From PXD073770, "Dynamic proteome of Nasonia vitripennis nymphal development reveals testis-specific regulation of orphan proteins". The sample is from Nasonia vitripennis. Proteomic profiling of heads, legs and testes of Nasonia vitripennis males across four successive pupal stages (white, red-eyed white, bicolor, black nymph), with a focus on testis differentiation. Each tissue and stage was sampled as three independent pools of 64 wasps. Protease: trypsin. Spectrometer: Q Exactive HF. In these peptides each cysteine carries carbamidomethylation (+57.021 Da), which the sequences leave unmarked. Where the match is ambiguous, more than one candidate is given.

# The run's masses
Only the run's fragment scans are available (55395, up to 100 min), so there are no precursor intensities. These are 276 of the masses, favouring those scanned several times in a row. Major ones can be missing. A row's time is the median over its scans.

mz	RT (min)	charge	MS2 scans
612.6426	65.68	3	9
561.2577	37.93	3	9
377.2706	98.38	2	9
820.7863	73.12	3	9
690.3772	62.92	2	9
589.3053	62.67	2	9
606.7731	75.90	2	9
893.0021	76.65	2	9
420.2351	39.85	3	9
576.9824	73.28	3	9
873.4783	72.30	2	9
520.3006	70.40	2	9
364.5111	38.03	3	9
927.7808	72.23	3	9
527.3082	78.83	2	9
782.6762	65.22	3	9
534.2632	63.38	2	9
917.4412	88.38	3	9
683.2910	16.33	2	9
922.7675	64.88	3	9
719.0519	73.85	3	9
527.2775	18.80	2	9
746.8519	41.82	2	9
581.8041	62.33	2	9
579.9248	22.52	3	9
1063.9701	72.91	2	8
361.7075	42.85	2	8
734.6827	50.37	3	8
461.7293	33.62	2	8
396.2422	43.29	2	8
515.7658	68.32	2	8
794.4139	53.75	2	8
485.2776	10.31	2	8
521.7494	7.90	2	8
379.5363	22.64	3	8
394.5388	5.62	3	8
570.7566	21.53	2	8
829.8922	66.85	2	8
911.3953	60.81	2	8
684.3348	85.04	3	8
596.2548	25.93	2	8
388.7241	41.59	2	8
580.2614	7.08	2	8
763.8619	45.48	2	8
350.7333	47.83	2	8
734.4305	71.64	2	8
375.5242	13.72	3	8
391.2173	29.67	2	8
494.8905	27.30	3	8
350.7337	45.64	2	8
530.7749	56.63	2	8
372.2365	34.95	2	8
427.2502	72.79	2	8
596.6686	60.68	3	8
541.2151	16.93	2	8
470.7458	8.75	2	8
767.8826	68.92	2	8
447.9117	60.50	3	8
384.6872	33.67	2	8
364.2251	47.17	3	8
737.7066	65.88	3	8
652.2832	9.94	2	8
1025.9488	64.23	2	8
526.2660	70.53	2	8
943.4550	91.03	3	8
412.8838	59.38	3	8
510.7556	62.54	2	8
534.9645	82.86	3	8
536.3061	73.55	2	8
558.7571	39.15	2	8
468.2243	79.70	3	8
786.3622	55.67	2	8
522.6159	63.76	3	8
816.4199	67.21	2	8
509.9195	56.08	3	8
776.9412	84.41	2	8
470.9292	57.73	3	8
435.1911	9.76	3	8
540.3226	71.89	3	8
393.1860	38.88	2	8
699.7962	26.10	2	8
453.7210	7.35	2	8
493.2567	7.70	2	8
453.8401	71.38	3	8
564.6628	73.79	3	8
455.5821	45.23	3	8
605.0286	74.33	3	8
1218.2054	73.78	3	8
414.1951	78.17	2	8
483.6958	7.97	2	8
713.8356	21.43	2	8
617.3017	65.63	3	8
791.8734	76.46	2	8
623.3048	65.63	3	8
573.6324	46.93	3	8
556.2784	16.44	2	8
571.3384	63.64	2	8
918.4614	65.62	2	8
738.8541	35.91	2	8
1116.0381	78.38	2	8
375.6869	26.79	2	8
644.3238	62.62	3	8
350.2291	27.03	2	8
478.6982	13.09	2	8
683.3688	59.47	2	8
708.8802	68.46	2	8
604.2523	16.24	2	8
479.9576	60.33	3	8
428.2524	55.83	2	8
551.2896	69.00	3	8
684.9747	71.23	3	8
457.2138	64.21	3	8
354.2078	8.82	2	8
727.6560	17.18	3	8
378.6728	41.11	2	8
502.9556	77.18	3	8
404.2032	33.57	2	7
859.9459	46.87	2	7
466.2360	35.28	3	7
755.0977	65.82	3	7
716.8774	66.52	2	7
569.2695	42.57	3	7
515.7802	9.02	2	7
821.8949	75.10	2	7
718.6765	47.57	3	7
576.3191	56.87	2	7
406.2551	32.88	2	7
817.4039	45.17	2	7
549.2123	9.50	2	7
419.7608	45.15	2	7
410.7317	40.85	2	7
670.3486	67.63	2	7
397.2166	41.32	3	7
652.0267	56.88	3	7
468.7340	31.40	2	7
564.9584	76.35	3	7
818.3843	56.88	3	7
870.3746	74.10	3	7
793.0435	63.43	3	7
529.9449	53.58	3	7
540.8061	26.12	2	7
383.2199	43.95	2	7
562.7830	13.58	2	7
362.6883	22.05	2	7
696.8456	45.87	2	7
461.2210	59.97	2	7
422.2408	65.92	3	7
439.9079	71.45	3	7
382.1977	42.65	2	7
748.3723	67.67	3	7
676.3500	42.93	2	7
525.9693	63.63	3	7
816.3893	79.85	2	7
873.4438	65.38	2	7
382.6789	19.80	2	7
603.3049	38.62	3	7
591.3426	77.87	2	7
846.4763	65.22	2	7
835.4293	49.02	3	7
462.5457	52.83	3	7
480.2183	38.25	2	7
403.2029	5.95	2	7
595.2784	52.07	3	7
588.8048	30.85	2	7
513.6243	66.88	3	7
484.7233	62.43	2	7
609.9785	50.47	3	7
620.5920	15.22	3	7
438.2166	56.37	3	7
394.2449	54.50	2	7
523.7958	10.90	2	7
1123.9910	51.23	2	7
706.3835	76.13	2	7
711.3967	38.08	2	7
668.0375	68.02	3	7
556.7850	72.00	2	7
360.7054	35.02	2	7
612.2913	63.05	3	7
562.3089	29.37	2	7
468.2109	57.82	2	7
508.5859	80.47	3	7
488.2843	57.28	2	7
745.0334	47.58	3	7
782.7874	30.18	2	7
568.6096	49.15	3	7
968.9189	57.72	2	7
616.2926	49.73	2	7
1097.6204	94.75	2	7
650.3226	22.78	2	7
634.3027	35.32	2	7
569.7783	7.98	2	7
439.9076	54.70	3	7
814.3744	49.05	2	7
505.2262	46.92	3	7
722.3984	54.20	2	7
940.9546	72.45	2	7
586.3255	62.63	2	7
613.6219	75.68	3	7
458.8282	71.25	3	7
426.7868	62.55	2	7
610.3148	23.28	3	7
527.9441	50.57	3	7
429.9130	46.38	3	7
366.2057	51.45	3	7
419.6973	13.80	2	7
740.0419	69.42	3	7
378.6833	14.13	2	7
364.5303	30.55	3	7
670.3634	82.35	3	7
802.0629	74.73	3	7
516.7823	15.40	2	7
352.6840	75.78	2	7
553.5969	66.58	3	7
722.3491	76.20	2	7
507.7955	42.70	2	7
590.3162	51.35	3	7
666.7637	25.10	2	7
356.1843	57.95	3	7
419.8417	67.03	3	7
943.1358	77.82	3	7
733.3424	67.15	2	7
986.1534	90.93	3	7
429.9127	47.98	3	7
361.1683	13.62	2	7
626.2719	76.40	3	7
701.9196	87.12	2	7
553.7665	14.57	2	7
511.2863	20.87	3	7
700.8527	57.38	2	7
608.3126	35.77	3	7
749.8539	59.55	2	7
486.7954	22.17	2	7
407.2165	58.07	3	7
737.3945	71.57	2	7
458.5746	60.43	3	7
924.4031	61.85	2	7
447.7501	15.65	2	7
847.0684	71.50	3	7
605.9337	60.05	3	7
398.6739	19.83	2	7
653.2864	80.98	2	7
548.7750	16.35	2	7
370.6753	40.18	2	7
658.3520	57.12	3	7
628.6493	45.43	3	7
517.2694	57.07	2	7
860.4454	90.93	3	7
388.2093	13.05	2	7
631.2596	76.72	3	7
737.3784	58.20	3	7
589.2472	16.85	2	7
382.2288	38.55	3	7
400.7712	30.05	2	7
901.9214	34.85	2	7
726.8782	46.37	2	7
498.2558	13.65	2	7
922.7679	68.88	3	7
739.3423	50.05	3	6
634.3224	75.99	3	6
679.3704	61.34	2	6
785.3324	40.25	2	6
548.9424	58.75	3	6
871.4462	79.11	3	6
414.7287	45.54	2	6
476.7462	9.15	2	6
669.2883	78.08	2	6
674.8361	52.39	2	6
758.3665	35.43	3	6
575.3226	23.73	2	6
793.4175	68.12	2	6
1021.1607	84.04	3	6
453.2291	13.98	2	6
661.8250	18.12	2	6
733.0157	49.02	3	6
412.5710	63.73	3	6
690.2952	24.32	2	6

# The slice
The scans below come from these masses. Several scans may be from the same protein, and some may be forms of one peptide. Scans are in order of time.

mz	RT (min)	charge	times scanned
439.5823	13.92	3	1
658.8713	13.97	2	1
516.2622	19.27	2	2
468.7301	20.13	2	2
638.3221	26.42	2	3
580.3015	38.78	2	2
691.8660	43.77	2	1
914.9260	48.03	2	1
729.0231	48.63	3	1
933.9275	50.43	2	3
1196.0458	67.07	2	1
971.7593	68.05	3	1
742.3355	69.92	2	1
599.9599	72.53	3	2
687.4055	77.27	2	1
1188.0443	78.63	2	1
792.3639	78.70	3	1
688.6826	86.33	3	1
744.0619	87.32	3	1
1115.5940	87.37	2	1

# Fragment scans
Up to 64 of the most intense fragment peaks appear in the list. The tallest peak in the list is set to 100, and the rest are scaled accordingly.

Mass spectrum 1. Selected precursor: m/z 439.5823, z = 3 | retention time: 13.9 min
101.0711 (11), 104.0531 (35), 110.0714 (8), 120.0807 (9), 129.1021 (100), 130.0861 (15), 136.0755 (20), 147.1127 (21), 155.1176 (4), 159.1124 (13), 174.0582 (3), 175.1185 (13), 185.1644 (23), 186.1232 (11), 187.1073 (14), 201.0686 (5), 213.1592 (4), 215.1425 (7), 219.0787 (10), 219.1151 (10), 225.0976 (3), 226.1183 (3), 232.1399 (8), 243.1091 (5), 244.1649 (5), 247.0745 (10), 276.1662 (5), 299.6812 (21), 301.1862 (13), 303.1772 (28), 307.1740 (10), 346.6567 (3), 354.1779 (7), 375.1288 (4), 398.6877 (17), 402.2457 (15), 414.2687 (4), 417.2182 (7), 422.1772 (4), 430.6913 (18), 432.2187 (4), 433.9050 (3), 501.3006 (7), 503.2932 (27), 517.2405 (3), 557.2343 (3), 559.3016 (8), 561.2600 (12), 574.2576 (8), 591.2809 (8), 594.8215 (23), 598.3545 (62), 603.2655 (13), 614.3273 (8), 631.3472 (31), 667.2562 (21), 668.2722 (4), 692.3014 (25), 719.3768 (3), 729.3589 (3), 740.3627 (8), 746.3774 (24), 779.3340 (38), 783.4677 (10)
Peak identities: {"y1": 147.1127, "y2": 244.1649, "y3": 301.1862, "y4": 414.2687, "y5": 501.3006, "y6": 598.3545, "y6(2+)": 299.6812, "y8": 783.4677, "y11(2+)": 559.3016, "y12(2+)": 594.8215, "b6": 591.2809, "b7": 719.3768, "y1-18": 129.1021, "y1-17": 130.0861, "b3-18(2+)": 120.0807, "b4-17": 354.1779, "b5-17": 517.2405, "b6-17": 574.2576, "p-17(3+)": 433.9050, "AGN internal": 243.1091, "immonium Y": 136.0755}
Likeliest peptide: KAGNYGKPSIGPK (confidence 0.99)
Source protein: Transgelin (100123559, A0A7M7G979)
Another precursor seems to contribute: VSMEEQR (2+, m/z 439.71): y1 175.1185, b2 187.1073, y2 303.1772, y3 432.2187, y4 561.2600, y5 692.3014, y6 779.3340

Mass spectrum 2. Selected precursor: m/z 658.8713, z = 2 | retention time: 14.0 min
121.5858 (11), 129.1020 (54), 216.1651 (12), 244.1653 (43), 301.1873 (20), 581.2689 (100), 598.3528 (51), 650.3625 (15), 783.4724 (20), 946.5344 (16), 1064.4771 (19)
Same neutral mass as scan 1, at another charge and at about the same time. Shared peaks include that scan's y2, y3, y6 and y8.
Peak identities: {"y2": 244.1653, "y3": 301.1873, "y6": 598.3528, "y8": 783.4724, "y9": 946.5344, "y1-18": 129.1020}
Likeliest peptide: KAGNYGKPSIGPK (confidence 0.90)
Source protein: Transgelin (100123559, A0A7M7G979)

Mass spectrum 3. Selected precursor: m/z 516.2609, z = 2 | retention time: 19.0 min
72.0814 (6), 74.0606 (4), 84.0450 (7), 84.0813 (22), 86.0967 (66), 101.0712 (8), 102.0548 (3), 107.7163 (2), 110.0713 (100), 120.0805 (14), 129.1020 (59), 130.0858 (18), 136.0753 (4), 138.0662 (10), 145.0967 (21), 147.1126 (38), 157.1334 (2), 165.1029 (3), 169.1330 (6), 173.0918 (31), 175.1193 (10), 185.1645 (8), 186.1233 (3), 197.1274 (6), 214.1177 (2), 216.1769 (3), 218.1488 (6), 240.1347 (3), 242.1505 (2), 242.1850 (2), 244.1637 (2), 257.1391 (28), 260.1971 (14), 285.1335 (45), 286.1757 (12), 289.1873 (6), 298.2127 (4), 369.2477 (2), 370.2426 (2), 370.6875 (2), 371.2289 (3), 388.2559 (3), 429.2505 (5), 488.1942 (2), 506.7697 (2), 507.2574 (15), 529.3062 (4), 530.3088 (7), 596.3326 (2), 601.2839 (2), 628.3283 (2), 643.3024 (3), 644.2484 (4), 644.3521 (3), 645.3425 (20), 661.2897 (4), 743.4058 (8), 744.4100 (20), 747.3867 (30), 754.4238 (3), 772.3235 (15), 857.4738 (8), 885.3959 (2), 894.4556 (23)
Peak identities: {"y1": 147.1126, "y2": 260.1971, "y3": 388.2559, "y6": 747.3867, "y7": 894.4556, "b2": 285.1335, "b6": 772.3235, "y1-18": 129.1020, "y1-17": 130.0858, "y2-18": 242.1850, "y3-18": 370.2426, "y3-17": 371.2289, "y5-18": 628.3283, "a2": 257.1391, "p-18(2+)": 507.2574, "QL internal": 242.1505, "TEEQ internal": 488.1942, "immonium T": 74.0606, "immonium E-18": 84.0450, "immonium K-17": 84.0813, "immonium L/I": 86.0967, "immonium Q": 101.0712, "immonium E": 102.0548, "immonium H": 110.0713, "immonium F": 120.0805}
Likeliest peptide: HFTEEQLK (confidence 0.99)
Source protein: Transgelin (100123559, A0A7M7G979)

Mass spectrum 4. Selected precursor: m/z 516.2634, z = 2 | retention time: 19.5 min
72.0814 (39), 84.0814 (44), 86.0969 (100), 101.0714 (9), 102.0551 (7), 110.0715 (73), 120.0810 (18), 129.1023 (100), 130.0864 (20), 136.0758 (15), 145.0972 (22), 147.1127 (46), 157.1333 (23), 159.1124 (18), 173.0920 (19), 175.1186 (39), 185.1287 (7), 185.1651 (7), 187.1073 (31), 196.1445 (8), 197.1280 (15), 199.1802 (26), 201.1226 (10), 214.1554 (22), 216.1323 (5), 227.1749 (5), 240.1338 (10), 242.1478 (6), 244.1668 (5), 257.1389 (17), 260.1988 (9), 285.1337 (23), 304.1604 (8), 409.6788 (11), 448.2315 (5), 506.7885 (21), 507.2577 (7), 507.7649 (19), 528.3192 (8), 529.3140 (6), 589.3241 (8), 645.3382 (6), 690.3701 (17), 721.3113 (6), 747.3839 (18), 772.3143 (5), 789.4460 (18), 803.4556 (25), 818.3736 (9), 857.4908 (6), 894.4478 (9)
Same precursor as scan 3 and at about the same time. Shared peaks include that scan's b2, b6, y1, y2, y6 and y7.
Peak identities: {"y1": 147.1127, "y2": 260.1988, "y6": 747.3839, "y7": 894.4478, "b2": 285.1337, "b6": 772.3143, "y1-18": 129.1023, "y1-17": 130.0864, "a2": 257.1389, "p-18(2+)": 507.2577, "immonium K-17": 84.0814, "immonium L/I": 86.0969, "immonium Q": 101.0714, "immonium E": 102.0551, "immonium H": 110.0715, "immonium F": 120.0810}
Likeliest peptide: HFTEEQLK (confidence 0.95)
Source protein: Transgelin (100123559, A0A7M7G979)

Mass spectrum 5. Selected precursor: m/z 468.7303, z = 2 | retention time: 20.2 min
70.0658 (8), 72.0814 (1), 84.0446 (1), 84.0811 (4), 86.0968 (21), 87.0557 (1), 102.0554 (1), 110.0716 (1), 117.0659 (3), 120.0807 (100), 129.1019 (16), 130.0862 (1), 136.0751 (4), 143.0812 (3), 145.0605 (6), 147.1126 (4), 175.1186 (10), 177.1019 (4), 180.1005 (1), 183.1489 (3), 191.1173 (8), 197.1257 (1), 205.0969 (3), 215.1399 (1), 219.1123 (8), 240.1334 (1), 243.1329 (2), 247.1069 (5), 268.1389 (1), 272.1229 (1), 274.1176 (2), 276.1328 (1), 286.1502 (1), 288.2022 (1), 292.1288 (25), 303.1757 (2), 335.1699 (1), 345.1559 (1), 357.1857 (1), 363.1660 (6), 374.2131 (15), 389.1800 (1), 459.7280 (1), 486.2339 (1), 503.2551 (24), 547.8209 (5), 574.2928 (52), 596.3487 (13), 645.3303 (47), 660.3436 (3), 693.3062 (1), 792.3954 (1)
Peak identities: {"y1": 175.1186, "y2": 303.1757, "y3": 374.2131, "y4": 503.2551, "y5": 574.2928, "y6": 645.3303, "y7": 792.3954, "b2": 145.0605, "b3": 292.1288, "b4": 363.1660, "y2-17": 286.1502, "y3-17": 357.1857, "y4-17": 486.2339, "b3-18": 274.1176, "b4-18": 345.1559, "a2": 117.0659, "a4": 335.1699, "p-18(2+)": 459.7280, "AA internal": 143.0812, "GF-28 internal": 177.1019, "FA-28 internal": 191.1173, "GF internal": 205.0969, "FA internal": 219.1123, "AAE internal": 272.1229, "GFA internal": 276.1328, "immonium E-18": 84.0446, "immonium E": 102.0554, "immonium F": 120.0807}
Likeliest peptide: SGFAAEAQR (confidence 0.99)
Source protein: Transgelin (100123559, A0A7M7G979)

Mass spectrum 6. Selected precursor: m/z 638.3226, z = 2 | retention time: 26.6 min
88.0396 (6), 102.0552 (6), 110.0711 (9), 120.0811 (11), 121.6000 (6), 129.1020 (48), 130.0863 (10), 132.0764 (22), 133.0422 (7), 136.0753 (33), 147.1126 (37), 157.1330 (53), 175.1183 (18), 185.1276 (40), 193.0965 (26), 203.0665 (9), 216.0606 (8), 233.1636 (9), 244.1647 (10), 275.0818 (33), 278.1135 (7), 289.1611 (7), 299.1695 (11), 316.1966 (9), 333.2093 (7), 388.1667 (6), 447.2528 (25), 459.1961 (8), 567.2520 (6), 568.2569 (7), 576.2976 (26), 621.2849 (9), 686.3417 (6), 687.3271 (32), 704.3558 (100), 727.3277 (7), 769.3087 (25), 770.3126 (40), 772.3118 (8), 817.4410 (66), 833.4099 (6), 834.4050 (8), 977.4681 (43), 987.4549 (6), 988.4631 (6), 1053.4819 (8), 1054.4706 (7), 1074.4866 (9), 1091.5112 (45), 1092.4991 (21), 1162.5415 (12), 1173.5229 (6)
Peak identities: {"y1": 147.1126, "y3": 333.2093, "y4": 447.2528, "y5": 576.2976, "y6": 704.3558, "y7": 817.4410, "y8": 977.4681, "y9": 1091.5112, "y10": 1162.5415, "b2": 185.1276, "b3": 299.1695, "b4": 459.1961, "y1-18": 129.1020, "y1-17": 130.0863, "y6-18": 686.3417, "y6-17": 687.3271, "y9-17": 1074.4866, "a2": 157.1330, "NC internal": 275.0818, "immonium E": 102.0552, "immonium C(cam)": 133.0422}
Likeliest peptide: LANCIQENSVK (confidence 0.99)
Source protein: Transgelin (100123559, A0A7M7G979)

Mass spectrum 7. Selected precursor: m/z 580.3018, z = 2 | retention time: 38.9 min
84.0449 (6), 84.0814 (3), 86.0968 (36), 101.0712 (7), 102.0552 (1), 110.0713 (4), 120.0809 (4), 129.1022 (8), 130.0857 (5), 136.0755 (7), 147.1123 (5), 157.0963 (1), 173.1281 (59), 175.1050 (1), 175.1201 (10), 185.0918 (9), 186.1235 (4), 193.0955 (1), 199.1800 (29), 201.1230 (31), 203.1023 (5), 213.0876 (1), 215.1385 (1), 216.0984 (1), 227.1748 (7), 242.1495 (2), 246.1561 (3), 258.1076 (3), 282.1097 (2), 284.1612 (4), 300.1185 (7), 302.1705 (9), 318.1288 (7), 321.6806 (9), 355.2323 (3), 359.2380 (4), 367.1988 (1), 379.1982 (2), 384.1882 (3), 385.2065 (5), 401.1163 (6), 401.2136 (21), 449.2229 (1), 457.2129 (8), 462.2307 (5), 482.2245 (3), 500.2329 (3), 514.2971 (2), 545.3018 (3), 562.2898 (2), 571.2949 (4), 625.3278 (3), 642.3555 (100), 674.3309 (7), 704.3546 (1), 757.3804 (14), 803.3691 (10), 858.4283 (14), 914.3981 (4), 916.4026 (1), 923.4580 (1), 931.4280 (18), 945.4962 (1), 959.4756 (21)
Peak identities: {"y1": 175.1201, "y2": 246.1561, "y3": 359.2380, "y5": 545.3018, "y6": 642.3555, "y6(2+)": 321.6806, "y7": 757.3804, "y7(2+)": 379.1982, "y8": 858.4283, "y9": 959.4756, "b2": 201.1230, "b3": 302.1705, "y6-17": 625.3278, "b3-18": 284.1612, "b4-18": 385.2065, "b5-18": 500.2329, "a2": 173.1281, "p-18(2+)": 571.2949, "DP-28 internal": 185.0918, "TT internal": 203.1023, "DP internal": 213.0876, "LT internal": 215.1385, "TTD-18 internal": 300.1185, "TTD internal": 318.1288, "immonium E-18": 84.0449, "immonium L/I": 86.0968, "immonium E": 102.0552}
Likeliest peptide: SLTTDPGEIAR (confidence 0.99)
Source protein: Ubiquitin carboxyl-terminal hydrolase (100113979, A0A7M7GH14)

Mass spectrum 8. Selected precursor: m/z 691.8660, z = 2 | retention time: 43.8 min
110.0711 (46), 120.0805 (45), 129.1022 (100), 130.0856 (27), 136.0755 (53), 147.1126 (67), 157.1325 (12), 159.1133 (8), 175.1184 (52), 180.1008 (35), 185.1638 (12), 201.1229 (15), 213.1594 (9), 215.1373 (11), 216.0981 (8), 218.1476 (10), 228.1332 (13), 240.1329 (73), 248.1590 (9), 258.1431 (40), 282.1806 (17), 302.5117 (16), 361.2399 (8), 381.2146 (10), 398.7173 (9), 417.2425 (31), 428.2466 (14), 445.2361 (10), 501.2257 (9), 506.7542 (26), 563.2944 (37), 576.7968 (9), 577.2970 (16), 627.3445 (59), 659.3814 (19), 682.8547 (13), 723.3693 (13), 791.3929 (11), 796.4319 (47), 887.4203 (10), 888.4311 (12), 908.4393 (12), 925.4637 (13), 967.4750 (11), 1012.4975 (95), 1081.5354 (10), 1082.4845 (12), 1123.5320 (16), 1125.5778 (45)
Peak identities: {"y1": 175.1184, "y3": 417.2425, "y6": 796.4319, "y6(2+)": 398.7173, "y7": 925.4637, "y8": 1012.4975, "y8(2+)": 506.7542, "y9": 1125.5778, "y9(2+)": 563.2944, "b3": 258.1431, "y7-17": 908.4393, "b3-18": 240.1329, "p-18(2+)": 682.8547, "SI internal": 201.1229, "immonium H": 110.0711}
Likeliest peptide: GSILSEHEIIER (confidence 0.99)
Source protein: NADPH-dependent diflavin oxidoreductase 1 (A0A7M7TAC2)

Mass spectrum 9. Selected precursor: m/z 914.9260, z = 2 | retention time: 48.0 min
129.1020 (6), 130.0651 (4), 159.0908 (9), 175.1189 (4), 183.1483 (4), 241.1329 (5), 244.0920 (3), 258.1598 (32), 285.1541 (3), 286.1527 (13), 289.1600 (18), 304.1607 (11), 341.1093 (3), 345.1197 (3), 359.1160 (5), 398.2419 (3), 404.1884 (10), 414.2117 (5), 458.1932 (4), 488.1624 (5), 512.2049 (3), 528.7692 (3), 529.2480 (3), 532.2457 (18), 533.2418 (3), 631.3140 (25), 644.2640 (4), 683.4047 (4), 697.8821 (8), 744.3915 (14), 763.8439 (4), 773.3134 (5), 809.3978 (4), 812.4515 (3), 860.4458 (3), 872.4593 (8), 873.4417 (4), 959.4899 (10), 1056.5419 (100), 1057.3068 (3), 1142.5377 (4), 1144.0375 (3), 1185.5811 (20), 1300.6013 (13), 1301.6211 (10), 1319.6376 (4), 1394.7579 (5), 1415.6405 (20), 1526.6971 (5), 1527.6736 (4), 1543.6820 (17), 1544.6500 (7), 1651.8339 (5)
Peak identities: {"y1": 175.1189, "y2": 289.1600, "y3": 404.1884, "y4": 532.2457, "y5": 631.3140, "y6": 744.3915, "y8": 872.4593, "y9": 959.4899, "y10": 1056.5419, "y10(2+)": 528.7692, "y11": 1185.5811, "y12": 1300.6013, "y13": 1415.6405, "y14": 1543.6820, "b2": 286.1527, "b3": 414.2117, "b4": 529.2480, "b5": 644.2640, "b6": 773.3134, "y14-17": 1526.6971, "y14-17(2+)": 763.8439, "b4-17": 512.2049, "a2": 258.1598, "QD internal": 244.0920, "QDD internal": 359.1160, "QDDE internal": 488.1624, "immonium W": 159.0908}
Likeliest peptide: WVQDDEPSGAIVQDNR (confidence 0.99)
Source protein: Ubiquitin carboxyl-terminal hydrolase (100113979, A0A7M7GH14)

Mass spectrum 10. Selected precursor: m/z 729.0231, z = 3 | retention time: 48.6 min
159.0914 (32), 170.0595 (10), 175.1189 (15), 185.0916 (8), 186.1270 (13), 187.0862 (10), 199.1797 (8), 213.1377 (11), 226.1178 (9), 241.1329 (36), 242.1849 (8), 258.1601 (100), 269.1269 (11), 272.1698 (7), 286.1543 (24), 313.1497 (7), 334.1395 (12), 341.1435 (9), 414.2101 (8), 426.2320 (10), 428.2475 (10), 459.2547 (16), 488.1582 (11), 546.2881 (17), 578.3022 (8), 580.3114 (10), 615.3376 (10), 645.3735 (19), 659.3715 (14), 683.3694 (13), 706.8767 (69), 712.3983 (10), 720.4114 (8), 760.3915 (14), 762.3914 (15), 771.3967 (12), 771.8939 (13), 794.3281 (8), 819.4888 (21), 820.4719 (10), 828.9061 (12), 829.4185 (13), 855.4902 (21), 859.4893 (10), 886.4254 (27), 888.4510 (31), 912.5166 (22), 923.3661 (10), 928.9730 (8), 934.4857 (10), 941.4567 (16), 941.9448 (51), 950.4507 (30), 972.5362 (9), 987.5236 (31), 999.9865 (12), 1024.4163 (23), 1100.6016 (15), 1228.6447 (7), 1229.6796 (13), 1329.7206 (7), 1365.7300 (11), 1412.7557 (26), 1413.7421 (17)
Relative to scan 9, this peptide measures about 356.21 Da heavier. The peaks in common include scan 9's b2 and b3. Shifted by that mass: scan 9's y2 to 645.3735 (y5 here), y3 to 760.3915 (y6 here), y4 to 888.4510 (y7 here), y5 to 987.5236 (y8 here), y6 to 1100.6016 (y9 here).
Peak identities: {"y5": 645.3735, "y6": 760.3915, "y7": 888.4510, "y8": 987.5236, "y9": 1100.6016, "y13": 1412.7557, "y13(2+)": 706.8767, "y14(2+)": 771.3967, "y15(2+)": 828.9061, "y16(2+)": 886.4254, "y17(2+)": 950.4507, "y18(2+)": 999.9865, "b2": 286.1543, "b3": 414.2101, "y14-18(2+)": 762.3914, "y17-18(2+)": 941.4567, "y17-17(2+)": 941.9448, "a2": 258.1601, "PS internal": 185.0916, "PSGA internal": 313.1497, "PSGAI internal": 426.2320, "QDDE internal": 488.1582, "immonium W": 159.0914, "y14(2+) isotope": 771.8939}
Likeliest peptide: WVQDDEPSGAIVQDNRLDK (confidence 0.99)
Source protein: Ubiquitin carboxyl-terminal hydrolase (100113979, A0A7M7GH14)
Another precursor seems to contribute: LKVNAGHVPGADLGPVISPQSK (3+, m/z 728.74): b2 242.1849, y4 459.2547, y5 546.2881, y6 659.3715, b7 720.4114, y8 855.4902, y9 912.5166, b14 1329.7206, y14 1365.7300

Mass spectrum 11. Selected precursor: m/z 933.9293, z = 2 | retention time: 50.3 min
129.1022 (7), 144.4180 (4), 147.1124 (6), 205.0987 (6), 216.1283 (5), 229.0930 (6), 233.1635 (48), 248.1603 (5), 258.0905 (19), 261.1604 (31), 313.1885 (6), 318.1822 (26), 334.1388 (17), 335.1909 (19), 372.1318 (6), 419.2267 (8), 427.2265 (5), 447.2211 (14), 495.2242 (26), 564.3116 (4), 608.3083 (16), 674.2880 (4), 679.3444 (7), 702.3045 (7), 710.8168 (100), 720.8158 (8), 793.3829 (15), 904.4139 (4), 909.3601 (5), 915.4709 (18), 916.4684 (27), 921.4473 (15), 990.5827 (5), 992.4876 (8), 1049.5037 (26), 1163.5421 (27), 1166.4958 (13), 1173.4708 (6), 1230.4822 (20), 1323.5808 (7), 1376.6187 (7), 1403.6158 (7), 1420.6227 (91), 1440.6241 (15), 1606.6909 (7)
Peak identities: {"y1": 147.1124, "y2": 248.1603, "y3": 335.1909, "y4": 495.2242, "y5": 608.3083, "y6": 679.3444, "y7": 793.3829, "y8": 921.4473, "y9": 992.4876, "y10": 1049.5037, "y11": 1163.5421, "y12": 1323.5808, "y13": 1420.6227, "y13(2+)": 710.8168, "y15": 1606.6909, "b2": 261.1604, "b3": 318.1822, "b4": 447.2211, "y1-18": 129.1022, "y8-17": 904.4139, "y13-17": 1403.6158, "y13-17(2+)": 702.3045, "a2": 233.1635, "a4": 419.2267, "FG internal": 205.0987, "PC internal": 258.0905, "FGE internal": 334.1388, "PCN internal": 372.1318, "QNAL internal": 427.2265}
Likeliest peptide: IFGEPCNGAQNALCSTK (confidence 0.99)
Source protein: Uncharacterized protein (A0A7M7R3F3)

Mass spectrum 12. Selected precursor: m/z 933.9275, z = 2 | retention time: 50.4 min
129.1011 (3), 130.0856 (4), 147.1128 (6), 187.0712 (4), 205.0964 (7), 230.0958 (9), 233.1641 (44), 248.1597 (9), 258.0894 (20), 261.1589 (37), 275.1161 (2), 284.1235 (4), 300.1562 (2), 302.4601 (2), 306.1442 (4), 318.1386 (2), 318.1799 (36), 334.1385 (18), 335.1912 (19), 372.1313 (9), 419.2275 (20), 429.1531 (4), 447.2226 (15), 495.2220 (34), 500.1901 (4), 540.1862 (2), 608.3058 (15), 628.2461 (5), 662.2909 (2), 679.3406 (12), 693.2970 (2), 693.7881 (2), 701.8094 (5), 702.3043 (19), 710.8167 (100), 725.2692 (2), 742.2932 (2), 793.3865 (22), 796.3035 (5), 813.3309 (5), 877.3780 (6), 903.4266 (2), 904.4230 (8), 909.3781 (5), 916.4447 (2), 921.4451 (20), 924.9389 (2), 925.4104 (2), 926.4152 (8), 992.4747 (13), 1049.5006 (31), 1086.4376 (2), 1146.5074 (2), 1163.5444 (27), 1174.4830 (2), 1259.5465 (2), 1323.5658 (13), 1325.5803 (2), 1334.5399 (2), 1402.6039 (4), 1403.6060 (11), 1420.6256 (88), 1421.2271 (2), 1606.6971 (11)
Same precursor as scan 11 and at about the same time. Recurring here: that scan's y8, y9, y10, y11, y12, y13, y13(2+) and y15.
Peak identities: {"y1": 147.1128, "y2": 248.1597, "y3": 335.1912, "y4": 495.2220, "y5": 608.3058, "y6": 679.3406, "y7": 793.3865, "y8": 921.4451, "y9": 992.4747, "y10": 1049.5006, "y11": 1163.5444, "y12": 1323.5658, "y12(2+)": 662.2909, "y13": 1420.6256, "y13(2+)": 710.8167, "y15": 1606.6971, "y16(2+)": 877.3780, "b2": 261.1589, "b3": 318.1799, "b4": 447.2226, "b12": 1259.5465, "y1-18": 129.1011, "y1-17": 130.0856, "y8-18": 903.4266, "y8-17": 904.4230, "y11-17": 1146.5074, "y13-18": 1402.6039, "y13-17": 1403.6060, "y13-18(2+)": 701.8094, "y13-17(2+)": 702.3043, "a2": 233.1641, "a4": 419.2275, "p-17(2+)": 925.4104, "GE internal": 187.0712, "FG internal": 205.0964, "PC-28 internal": 230.0958, "PC internal": 258.0894, "GEP internal": 284.1235, "FGE internal": 334.1385, "PCN internal": 372.1313, "PCNG internal": 429.1531, "PCNGA internal": 500.1901, "PCNGAQ internal": 628.2461}
Likeliest peptide: IFGEPCNGAQNALCSTK (confidence 0.99)
Source protein: Uncharacterized protein (A0A7M7R3F3)

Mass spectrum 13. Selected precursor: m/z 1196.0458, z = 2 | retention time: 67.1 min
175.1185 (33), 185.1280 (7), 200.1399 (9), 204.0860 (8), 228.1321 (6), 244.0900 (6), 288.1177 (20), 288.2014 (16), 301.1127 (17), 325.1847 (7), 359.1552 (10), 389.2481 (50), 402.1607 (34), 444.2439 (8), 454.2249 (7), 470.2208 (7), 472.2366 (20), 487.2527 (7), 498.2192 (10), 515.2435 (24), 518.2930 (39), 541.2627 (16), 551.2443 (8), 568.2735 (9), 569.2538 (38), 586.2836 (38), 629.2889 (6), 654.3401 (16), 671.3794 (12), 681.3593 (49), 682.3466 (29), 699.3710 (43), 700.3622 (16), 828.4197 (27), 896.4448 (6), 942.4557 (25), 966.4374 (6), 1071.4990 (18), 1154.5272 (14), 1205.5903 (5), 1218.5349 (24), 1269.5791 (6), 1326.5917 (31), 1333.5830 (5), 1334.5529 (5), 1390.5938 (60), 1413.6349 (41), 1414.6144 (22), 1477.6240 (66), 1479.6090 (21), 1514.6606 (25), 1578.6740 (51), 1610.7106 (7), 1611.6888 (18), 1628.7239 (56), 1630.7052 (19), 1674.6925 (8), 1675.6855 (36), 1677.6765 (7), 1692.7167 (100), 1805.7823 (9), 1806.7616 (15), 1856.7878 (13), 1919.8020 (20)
Peak identities: {"y1": 175.1185, "y2": 288.2014, "y3": 389.2481, "y4": 518.2930, "y5": 681.3593, "y6": 828.4197, "y7": 942.4557, "y8": 1071.4990, "y9": 1218.5349, "y10": 1333.5830, "y11": 1390.5938, "y12": 1477.6240, "y13": 1578.6740, "y14": 1692.7167, "y15": 1805.7823, "b2": 185.1280, "b5": 472.2366, "b6": 586.2836, "b7": 699.3710, "y10-64": 1269.5791, "y11-64": 1326.5917, "y14-64": 1628.7239, "y14-18": 1674.6925, "y14-17": 1675.6855, "b4-18": 325.1847, "b5-18": 454.2249, "b6-18": 568.2735, "b6-17": 569.2538, "b7-17": 682.3466, "b9-18": 896.4448, "b17-17": 1856.7878, "a5": 444.2439, "NI-28 internal": 200.1399, "NI internal": 228.1321, "EN internal": 244.0900, "TGE internal": 288.1177, "GEN internal": 301.1127, "TGEN internal": 402.1607}
Likeliest peptide: AITGENINTSGDM[+15.9949]ENFYETLR (confidence 0.99)
Source protein: Transgelin (100123559, A0A7M7G979)

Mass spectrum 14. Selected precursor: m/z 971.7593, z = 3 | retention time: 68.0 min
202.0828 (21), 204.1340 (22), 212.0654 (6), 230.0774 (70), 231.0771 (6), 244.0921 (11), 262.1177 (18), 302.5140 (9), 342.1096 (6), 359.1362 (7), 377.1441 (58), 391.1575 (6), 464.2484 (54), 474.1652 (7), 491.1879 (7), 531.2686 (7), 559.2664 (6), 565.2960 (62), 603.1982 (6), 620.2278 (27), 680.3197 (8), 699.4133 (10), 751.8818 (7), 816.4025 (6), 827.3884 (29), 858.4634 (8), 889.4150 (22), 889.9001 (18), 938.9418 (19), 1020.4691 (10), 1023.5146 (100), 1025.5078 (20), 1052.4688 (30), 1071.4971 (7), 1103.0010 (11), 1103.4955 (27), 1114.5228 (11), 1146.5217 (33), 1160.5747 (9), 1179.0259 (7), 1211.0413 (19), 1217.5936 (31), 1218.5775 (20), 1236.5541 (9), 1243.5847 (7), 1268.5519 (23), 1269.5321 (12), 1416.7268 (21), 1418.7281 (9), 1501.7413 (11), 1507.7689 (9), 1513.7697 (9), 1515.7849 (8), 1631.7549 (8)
Peak identities: no assignments
Likeliest peptide: none found
Some peaks fit a peptide that may have been co-isolated: NDFNESTYYM[+15.9949]EGNLGHPVFDTPYGK (3+, m/z 971.09): y2 204.1340, b2 230.0774, b3 377.1441, y4 464.2484, b4 491.1879, y5 565.2960, b5 620.2278, y7 827.3884, y9 1023.5146, y10 1160.5747, y11 1217.5936, y14 1501.7413

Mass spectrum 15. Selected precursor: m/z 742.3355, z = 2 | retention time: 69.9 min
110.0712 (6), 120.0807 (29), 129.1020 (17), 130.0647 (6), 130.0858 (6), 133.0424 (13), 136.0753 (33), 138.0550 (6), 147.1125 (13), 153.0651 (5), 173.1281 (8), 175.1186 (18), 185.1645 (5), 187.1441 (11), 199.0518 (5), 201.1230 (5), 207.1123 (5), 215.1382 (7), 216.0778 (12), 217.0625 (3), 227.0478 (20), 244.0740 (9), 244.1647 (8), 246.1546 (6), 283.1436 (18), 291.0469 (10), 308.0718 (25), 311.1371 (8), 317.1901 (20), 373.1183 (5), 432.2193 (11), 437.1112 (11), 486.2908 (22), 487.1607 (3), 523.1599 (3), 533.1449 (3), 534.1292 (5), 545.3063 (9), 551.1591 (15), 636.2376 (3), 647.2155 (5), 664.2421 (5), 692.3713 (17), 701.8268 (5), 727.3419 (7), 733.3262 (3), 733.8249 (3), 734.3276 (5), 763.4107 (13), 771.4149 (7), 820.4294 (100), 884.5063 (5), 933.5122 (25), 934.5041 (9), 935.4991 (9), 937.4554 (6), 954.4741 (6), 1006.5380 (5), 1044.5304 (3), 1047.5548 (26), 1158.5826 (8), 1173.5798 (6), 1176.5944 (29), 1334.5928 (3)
Peak identities: {"y1": 175.1186, "y2": 246.1546, "y3": 317.1901, "y4": 432.2193, "y5": 545.3063, "y6": 692.3713, "y7": 763.4107, "y8": 820.4294, "y9": 933.5122, "y10": 1047.5548, "y11": 1176.5944, "b2": 308.0718, "b3": 437.1112, "b4": 551.1591, "b5": 664.2421, "y11-18": 1158.5826, "b2-64": 244.0740, "b3-64": 373.1183, "b4-64": 487.1607, "b4-18": 533.1449, "b4-17": 534.1292, "b5-17": 647.2155, "a1": 133.0424, "a4": 523.1599, "p-18(2+)": 733.3262, "p-17(2+)": 733.8249, "immonium F": 120.0807}
Likeliest peptide: CM[+15.9949]ENIGAFLDAAR (confidence 0.99)
Source protein: Transgelin (100123559, A0A7M7G979)

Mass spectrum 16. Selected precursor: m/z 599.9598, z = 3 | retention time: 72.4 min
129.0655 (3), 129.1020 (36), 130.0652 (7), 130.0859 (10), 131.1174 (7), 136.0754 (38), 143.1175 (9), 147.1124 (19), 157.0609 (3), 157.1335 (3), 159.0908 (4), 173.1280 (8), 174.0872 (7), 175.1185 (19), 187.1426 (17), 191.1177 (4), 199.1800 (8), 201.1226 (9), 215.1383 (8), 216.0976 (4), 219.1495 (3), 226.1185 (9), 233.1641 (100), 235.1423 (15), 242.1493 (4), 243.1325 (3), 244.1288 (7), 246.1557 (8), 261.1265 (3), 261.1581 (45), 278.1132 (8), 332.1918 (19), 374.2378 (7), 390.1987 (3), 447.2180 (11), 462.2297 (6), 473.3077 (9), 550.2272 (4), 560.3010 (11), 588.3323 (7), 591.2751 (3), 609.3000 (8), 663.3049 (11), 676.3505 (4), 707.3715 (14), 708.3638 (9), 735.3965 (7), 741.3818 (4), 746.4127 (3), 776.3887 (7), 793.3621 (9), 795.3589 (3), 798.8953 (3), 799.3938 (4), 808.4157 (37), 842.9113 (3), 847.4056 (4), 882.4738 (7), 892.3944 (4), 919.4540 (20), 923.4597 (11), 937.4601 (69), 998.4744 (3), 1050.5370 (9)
Peak identities: {"y1": 147.1124, "y2": 261.1581, "y3": 374.2378, "y4": 473.3077, "y5": 588.3323, "y6": 735.3965, "y7": 882.4738, "y12(2+)": 741.3818, "y13(2+)": 798.8953, "y1-18": 129.1020, "y1-17": 130.0859, "y2-17": 244.1288, "a2": 174.0872, "y13(2+) isotope": 799.3938}
Likeliest peptide: NSDEQVDKFFDVLNK (confidence 0.99)
Source protein: NADPH-dependent diflavin oxidoreductase 1 (A0A7M7TAC2)

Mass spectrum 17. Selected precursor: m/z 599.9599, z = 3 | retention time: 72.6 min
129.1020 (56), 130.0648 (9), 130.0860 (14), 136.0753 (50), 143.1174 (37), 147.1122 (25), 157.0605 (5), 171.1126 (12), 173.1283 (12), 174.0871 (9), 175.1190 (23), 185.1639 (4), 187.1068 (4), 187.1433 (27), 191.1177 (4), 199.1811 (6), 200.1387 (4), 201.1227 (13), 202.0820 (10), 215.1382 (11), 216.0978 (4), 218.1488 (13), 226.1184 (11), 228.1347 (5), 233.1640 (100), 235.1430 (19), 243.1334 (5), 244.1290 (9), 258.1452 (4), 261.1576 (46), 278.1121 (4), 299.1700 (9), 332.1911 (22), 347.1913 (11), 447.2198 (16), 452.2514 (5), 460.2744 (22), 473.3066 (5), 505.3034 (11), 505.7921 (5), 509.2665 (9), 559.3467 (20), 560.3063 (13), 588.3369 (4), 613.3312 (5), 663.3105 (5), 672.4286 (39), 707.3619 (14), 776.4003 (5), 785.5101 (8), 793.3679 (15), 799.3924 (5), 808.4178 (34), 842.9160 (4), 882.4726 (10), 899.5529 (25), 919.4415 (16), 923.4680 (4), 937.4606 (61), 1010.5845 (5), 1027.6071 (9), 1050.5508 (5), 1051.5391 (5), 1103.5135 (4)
The same precursor as scan 16 and at about the same time. Shared peaks include that scan's y1, y2, y4, y5 and y7.
Peak identities: {"y1": 147.1122, "y2": 261.1576, "y4": 473.3066, "y5": 588.3369, "y7": 882.4726, "y8": 1010.5845, "y8(2+)": 505.7921, "b2": 202.0820, "y1-18": 129.1020, "y1-17": 130.0860, "y2-17": 244.1290, "a2": 174.0871}
Likeliest peptide: NSDEQVDKFFDVLNK (confidence 0.90)
Source protein: NADPH-dependent diflavin oxidoreductase 1 (A0A7M7TAC2)

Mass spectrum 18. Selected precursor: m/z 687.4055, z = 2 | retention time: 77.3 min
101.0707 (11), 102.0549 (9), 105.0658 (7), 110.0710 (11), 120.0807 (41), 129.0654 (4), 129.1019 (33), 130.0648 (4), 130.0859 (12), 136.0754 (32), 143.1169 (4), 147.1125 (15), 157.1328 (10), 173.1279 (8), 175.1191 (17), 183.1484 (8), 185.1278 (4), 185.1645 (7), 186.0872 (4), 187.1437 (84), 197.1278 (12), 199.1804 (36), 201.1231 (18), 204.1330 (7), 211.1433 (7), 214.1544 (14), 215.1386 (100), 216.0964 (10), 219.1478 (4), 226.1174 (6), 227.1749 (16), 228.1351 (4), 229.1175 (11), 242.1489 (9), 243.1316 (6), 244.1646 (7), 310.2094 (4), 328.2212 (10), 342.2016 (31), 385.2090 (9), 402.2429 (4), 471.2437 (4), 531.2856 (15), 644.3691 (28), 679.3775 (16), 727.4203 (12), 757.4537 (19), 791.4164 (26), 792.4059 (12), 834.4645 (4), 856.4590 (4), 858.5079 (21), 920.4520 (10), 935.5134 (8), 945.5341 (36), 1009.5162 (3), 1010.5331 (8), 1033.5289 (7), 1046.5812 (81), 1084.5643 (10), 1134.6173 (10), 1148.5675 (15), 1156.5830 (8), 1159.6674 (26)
Peak identities: {"y1": 175.1191, "y3": 402.2429, "y4": 531.2856, "y5": 644.3691, "y6": 757.4537, "y7": 858.5079, "y8": 945.5341, "y9": 1046.5812, "y10": 1159.6674, "b2": 215.1386, "b3": 328.2212, "b2-18": 197.1278, "b3-18": 310.2094, "a2": 187.1437, "NI internal": 228.1351, "IE internal": 243.1316, "immonium E": 102.0549}
Likeliest peptide: TLITSTIIENIR (confidence 0.99)
Source protein: NADPH-dependent diflavin oxidoreductase 1 (A0A7M7TAC2)
Another precursor seems to contribute: LLDIEPM[+15.9949]MGVLK (2+, m/z 687.87): y1 147.1125, b2 227.1749, b3 342.2016, y7 791.4164, y8 920.4520, y10 1148.5675

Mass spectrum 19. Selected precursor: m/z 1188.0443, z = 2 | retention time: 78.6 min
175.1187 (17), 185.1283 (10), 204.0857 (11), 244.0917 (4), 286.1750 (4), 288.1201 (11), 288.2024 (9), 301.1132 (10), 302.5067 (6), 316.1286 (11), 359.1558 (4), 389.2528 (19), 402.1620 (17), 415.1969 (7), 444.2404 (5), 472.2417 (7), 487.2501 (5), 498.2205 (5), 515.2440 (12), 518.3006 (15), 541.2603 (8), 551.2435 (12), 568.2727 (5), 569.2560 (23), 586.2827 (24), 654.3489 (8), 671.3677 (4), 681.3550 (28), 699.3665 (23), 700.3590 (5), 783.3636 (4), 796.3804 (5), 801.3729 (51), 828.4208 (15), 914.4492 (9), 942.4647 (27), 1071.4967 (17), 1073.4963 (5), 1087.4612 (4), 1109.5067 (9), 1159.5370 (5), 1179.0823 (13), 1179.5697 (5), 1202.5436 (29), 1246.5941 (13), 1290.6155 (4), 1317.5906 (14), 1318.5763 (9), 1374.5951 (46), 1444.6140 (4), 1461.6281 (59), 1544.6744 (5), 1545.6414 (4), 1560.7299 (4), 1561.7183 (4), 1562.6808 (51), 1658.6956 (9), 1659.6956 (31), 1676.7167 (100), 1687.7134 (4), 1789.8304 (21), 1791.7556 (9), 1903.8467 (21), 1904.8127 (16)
Compared with scan 13, this peptide measures about 16.00 Da lighter. The peaks in common include scan 13's b7, y1, y2, y3, y5, y6, y7 and y8. Moved by the same mass: that scan's y9 to 1202.5436, y10 to 1317.5906, y11 to 1374.5951, y12 to 1461.6281, y13 to 1562.6808.
Peak identities: {"y1": 175.1187, "y2": 288.2024, "y3": 389.2528, "y5": 681.3550, "y6": 828.4208, "y7": 942.4647, "y8": 1071.4967, "y9": 1202.5436, "y10": 1317.5906, "y11": 1374.5951, "y12": 1461.6281, "y13": 1562.6808, "y14": 1676.7167, "y16": 1903.8467, "b2": 185.1283, "b3": 286.1750, "b5": 472.2417, "b6": 586.2827, "b7": 699.3665, "b9": 914.4492, "y12-17": 1444.6140, "y13-18": 1544.6744, "y13-17": 1545.6414, "y14-18": 1658.6956, "y14-17": 1659.6956, "y19-17(2+)": 1087.4612, "b6-18": 568.2727, "b6-17": 569.2560, "b8-17": 796.3804, "a7": 671.3677, "EN internal": 244.0917, "TGE internal": 288.1201, "GEN internal": 301.1132, "TGEN internal": 402.1620}
Likeliest peptide: AITGENINTSGDMENFYETLR (confidence 0.99)
Source protein: Transgelin (100123559, A0A7M7G979)

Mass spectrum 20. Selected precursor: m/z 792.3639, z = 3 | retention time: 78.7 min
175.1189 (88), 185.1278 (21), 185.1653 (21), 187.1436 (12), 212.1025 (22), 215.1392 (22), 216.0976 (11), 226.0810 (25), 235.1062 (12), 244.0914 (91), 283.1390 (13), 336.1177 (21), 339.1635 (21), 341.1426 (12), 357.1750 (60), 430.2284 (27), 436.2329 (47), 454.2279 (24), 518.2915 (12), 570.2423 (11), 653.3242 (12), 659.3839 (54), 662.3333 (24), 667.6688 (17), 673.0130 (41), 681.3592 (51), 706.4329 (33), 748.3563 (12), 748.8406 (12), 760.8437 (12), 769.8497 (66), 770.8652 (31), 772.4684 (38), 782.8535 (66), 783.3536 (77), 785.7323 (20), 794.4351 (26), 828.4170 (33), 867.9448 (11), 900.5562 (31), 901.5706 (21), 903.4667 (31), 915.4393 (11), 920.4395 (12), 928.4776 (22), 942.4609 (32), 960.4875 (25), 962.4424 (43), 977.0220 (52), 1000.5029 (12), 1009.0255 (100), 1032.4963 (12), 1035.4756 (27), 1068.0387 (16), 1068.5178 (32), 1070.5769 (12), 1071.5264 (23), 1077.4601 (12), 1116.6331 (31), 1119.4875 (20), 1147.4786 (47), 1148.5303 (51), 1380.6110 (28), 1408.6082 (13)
The same neutral mass as scan 19, in a different charge state and at about the same time. The peaks in common include that scan's b2, y1, y5, y6 and y7.
Peak identities: {"y1": 175.1189, "y4": 518.2915, "y5": 681.3592, "y6": 828.4170, "y7": 942.4609, "y8": 1071.5264, "b2": 185.1278, "b5-18": 454.2279}
Likeliest peptide: AITGENINTSGDMENFYETLR (confidence 0.90)
Source protein: Transgelin (100123559, A0A7M7G979)
Another precursor seems to contribute: QDLPNAM[+15.9949]SAAELTDKLGLNSLR (3+, m/z 791.74): b2 244.0914, b3 357.1750, y6 659.3839, y7 772.4684, y8 900.5562, y10 1116.6331

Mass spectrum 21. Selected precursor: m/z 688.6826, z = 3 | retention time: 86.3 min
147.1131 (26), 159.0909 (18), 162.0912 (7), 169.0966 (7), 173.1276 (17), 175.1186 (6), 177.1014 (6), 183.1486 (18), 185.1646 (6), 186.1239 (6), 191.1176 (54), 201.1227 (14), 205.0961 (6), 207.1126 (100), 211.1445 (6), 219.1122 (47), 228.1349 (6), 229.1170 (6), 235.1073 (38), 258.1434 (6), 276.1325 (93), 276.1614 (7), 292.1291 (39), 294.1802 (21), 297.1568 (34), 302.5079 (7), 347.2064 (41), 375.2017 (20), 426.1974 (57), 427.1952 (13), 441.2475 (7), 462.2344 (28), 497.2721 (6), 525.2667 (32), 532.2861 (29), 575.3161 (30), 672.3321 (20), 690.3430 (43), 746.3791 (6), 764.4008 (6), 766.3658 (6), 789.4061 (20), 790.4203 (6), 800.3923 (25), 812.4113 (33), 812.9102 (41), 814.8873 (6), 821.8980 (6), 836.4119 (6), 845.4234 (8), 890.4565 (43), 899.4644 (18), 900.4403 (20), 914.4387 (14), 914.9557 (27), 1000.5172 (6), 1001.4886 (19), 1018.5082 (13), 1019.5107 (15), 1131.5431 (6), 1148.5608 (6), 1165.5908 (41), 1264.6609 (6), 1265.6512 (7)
Peak identities: {"y1": 147.1131, "y3": 462.2344, "y4": 575.3161, "y5": 690.3430, "y6": 789.4061, "y7": 890.4565, "y8": 1018.5082, "y9": 1165.5908, "y10": 1264.6609, "y14(2+)": 845.4234, "b2": 219.1122, "b3": 276.1325, "b4": 375.2017, "b8": 800.3923, "b9": 899.4644, "y2-18": 258.1434, "y5-18": 672.3321, "y8-18": 1000.5172, "y8-17": 1001.4886, "y9-17": 1148.5608, "y14-18(2+)": 836.4119, "y16-17(2+)": 914.9557, "a2": 191.1176, "a4": 347.2064, "PA internal": 169.0966, "TV-28 internal": 173.1276, "FG-28 internal": 177.1014, "TV internal": 201.1227, "FG internal": 205.0961, "EV internal": 229.1170, "PAQ internal": 297.1568, "PAQE internal": 426.1974, "PAQEV internal": 525.2667, "immonium W": 159.0909, "y8 isotope": 1019.5107}
Likeliest peptide: AFGVPAQEVFQTVDLWEK (confidence 0.90)
Source protein: Transgelin (100123559, A0A7M7G979)

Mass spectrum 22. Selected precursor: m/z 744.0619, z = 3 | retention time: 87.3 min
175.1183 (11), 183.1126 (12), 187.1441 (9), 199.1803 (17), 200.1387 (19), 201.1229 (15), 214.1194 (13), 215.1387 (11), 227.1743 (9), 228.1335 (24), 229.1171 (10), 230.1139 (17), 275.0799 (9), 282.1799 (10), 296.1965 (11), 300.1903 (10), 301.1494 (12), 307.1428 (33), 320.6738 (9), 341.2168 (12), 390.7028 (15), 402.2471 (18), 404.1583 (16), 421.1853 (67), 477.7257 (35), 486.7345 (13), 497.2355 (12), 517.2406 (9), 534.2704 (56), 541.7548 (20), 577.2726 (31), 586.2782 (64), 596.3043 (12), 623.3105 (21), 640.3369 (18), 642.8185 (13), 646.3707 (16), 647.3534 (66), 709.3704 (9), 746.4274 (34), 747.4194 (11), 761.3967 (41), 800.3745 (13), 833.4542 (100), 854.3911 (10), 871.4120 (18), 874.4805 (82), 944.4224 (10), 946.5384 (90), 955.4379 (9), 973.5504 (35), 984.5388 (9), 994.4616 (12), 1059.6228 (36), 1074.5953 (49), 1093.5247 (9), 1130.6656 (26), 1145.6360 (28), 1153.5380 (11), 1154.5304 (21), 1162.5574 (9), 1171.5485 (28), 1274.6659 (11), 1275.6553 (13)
Peak identities: {"y2": 307.1428, "y3": 421.1853, "y4": 534.2704, "y5": 647.3534, "y6": 746.4274, "y7": 833.4542, "y8": 946.5384, "y9": 1059.6228, "y10": 1130.6656, "b2": 228.1335, "b3": 341.2168, "b6": 640.3369, "b7": 800.3745, "b8": 871.4120, "b11": 1171.5485, "y3-17": 404.1583, "y4-17": 517.2406, "b6-17": 623.3105, "b8-17": 854.3911, "b9-17": 955.4379, "b11-18": 1153.5380, "b11-17": 1154.5304, "a2": 200.1387, "LS-18 internal": 183.1126, "IL-28 internal": 199.1803, "LS internal": 201.1229, "IL internal": 227.1743, "TQ internal": 230.1139, "NC internal": 275.0799, "LSV-18 internal": 282.1799, "LSV internal": 300.1903, "ATQ internal": 301.1494}
Likeliest peptide: QVINNACATQAILSVLLNCK (confidence 0.99)
Source protein: Ubiquitin carboxyl-terminal hydrolase (100113979, A0A7M7GH14)

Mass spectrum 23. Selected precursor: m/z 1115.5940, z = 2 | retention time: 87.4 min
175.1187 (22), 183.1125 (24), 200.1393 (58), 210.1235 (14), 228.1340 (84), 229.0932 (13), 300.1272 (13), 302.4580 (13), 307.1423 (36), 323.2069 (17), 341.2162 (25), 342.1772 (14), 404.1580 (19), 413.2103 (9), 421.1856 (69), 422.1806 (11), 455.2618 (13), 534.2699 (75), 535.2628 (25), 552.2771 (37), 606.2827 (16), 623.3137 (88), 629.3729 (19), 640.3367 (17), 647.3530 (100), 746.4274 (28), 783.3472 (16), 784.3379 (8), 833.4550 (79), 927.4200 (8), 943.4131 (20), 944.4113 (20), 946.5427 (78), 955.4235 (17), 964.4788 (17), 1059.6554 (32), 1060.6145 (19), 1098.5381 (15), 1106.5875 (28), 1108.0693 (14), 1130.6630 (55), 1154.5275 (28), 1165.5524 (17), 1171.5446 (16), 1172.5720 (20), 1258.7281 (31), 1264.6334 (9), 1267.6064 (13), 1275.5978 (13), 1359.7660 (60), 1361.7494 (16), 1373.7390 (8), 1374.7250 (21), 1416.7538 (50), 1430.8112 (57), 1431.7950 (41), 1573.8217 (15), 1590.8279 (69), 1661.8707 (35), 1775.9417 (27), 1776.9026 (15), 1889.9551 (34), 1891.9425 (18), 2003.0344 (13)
Same neutral mass as scan 22, at another charge and at about the same time. Shared peaks include that scan's y2, y3, y4, y5, y6, y7, y8 and y10.
Peak identities: {"y2": 307.1423, "y3": 421.1856, "y4": 534.2699, "y5": 647.3530, "y6": 746.4274, "y7": 833.4550, "y8": 946.5427, "y10": 1130.6630, "y11": 1258.7281, "y12": 1359.7660, "y13": 1430.8112, "y14": 1590.8279, "y15": 1661.8707, "y16": 1775.9417, "y17": 1889.9551, "y18": 2003.0344, "b2": 228.1340, "b3": 341.2162, "b4": 455.2618, "b6": 640.3367, "b11": 1171.5446, "y3-17": 404.1580, "y14-17": 1573.8217, "b2-18": 210.1235, "b3-18": 323.2069, "b5-17": 552.2771, "b6-17": 623.3137, "b7-17": 783.3472, "b9-17": 955.4235, "b11-17": 1154.5275, "b12-17": 1267.6064, "a2": 200.1393, "p-18(2+)": 1106.5875, "NN internal": 229.0932, "NNA internal": 300.1272, "INN internal": 342.1772}
Likeliest peptide: QVINNACATQAILSVLLNCK (confidence 0.90)
Source protein: Ubiquitin carboxyl-terminal hydrolase (100113979, A0A7M7GH14)

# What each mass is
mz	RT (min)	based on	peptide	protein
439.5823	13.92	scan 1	KAGNYGKPSIGPK	Transgelin (A0A7M7G979)
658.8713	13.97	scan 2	KAGNYGKPSIGPK	Transgelin (A0A7M7G979)
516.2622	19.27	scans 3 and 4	HFTEEQLK	Transgelin (A0A7M7G979)
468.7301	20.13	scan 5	SGFAAEAQR	Transgelin (A0A7M7G979)
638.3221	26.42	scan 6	LANCIQENSVK	Transgelin (A0A7M7G979)
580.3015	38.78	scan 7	SLTTDPGEIAR	Ubiquitin carboxyl-terminal hydrolase (A0A7M7GH14)
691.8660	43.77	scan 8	GSILSEHEIIER	NADPH-dependent diflavin oxidoreductase 1 (A0A7M7TAC2)
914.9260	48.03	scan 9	WVQDDEPSGAIVQDNR	Ubiquitin carboxyl-terminal hydrolase (A0A7M7GH14)
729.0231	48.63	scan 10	WVQDDEPSGAIVQDNRLDK	Ubiquitin carboxyl-terminal hydrolase (A0A7M7GH14)
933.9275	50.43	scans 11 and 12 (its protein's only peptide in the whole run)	IFGEPCNGAQNALCSTK	Uncharacterized protein (A0A7M7R3F3) (rests on one peptide)
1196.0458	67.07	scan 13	AITGENINTSGDM[+15.9949]ENFYETLR	Transgelin (A0A7M7G979)
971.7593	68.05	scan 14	unknown	-
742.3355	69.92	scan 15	CM[+15.9949]ENIGAFLDAAR	Transgelin (A0A7M7G979)
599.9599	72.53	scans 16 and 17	NSDEQVDKFFDVLNK	NADPH-dependent diflavin oxidoreductase 1 (A0A7M7TAC2)
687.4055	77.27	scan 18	TLITSTIIENIR	NADPH-dependent diflavin oxidoreductase 1 (A0A7M7TAC2)
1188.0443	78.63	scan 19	AITGENINTSGDMENFYETLR	Transgelin (A0A7M7G979)
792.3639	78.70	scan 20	AITGENINTSGDMENFYETLR	Transgelin (A0A7M7G979)
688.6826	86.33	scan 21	AFGVPAQEVFQTVDLWEK	Transgelin (A0A7M7G979)
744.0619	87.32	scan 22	QVINNACATQAILSVLLNCK	Ubiquitin carboxyl-terminal hydrolase (A0A7M7GH14)
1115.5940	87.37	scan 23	QVINNACATQAILSVLLNCK	Ubiquitin carboxyl-terminal hydrolase (A0A7M7GH14)

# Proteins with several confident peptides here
- Scans 1, 2, 3, 4, 5, 6, 13, 15, 19, 20 and 21: 7 peptides of Transgelin (100123559, A0A7M7G979). These scans cover residues 9-17, 37-57, 65-75, 86-116, 132-144 and 152-159 of its 188 residues.
- Scans 7, 9, 10, 22 and 23: 4 peptides of Ubiquitin carboxyl-terminal hydrolase (100113979, A0A7M7GH14). These scans cover residues 58-76, 82-101 and 237-247 of its 311 residues.
- Scans 8, 16, 17 and 18: 3 peptides of NADPH-dependent diflavin oxidoreductase 1 (A0A7M7TAC2). These scans cover residues 162-173, 201-212 and 246-260 of its 996 residues.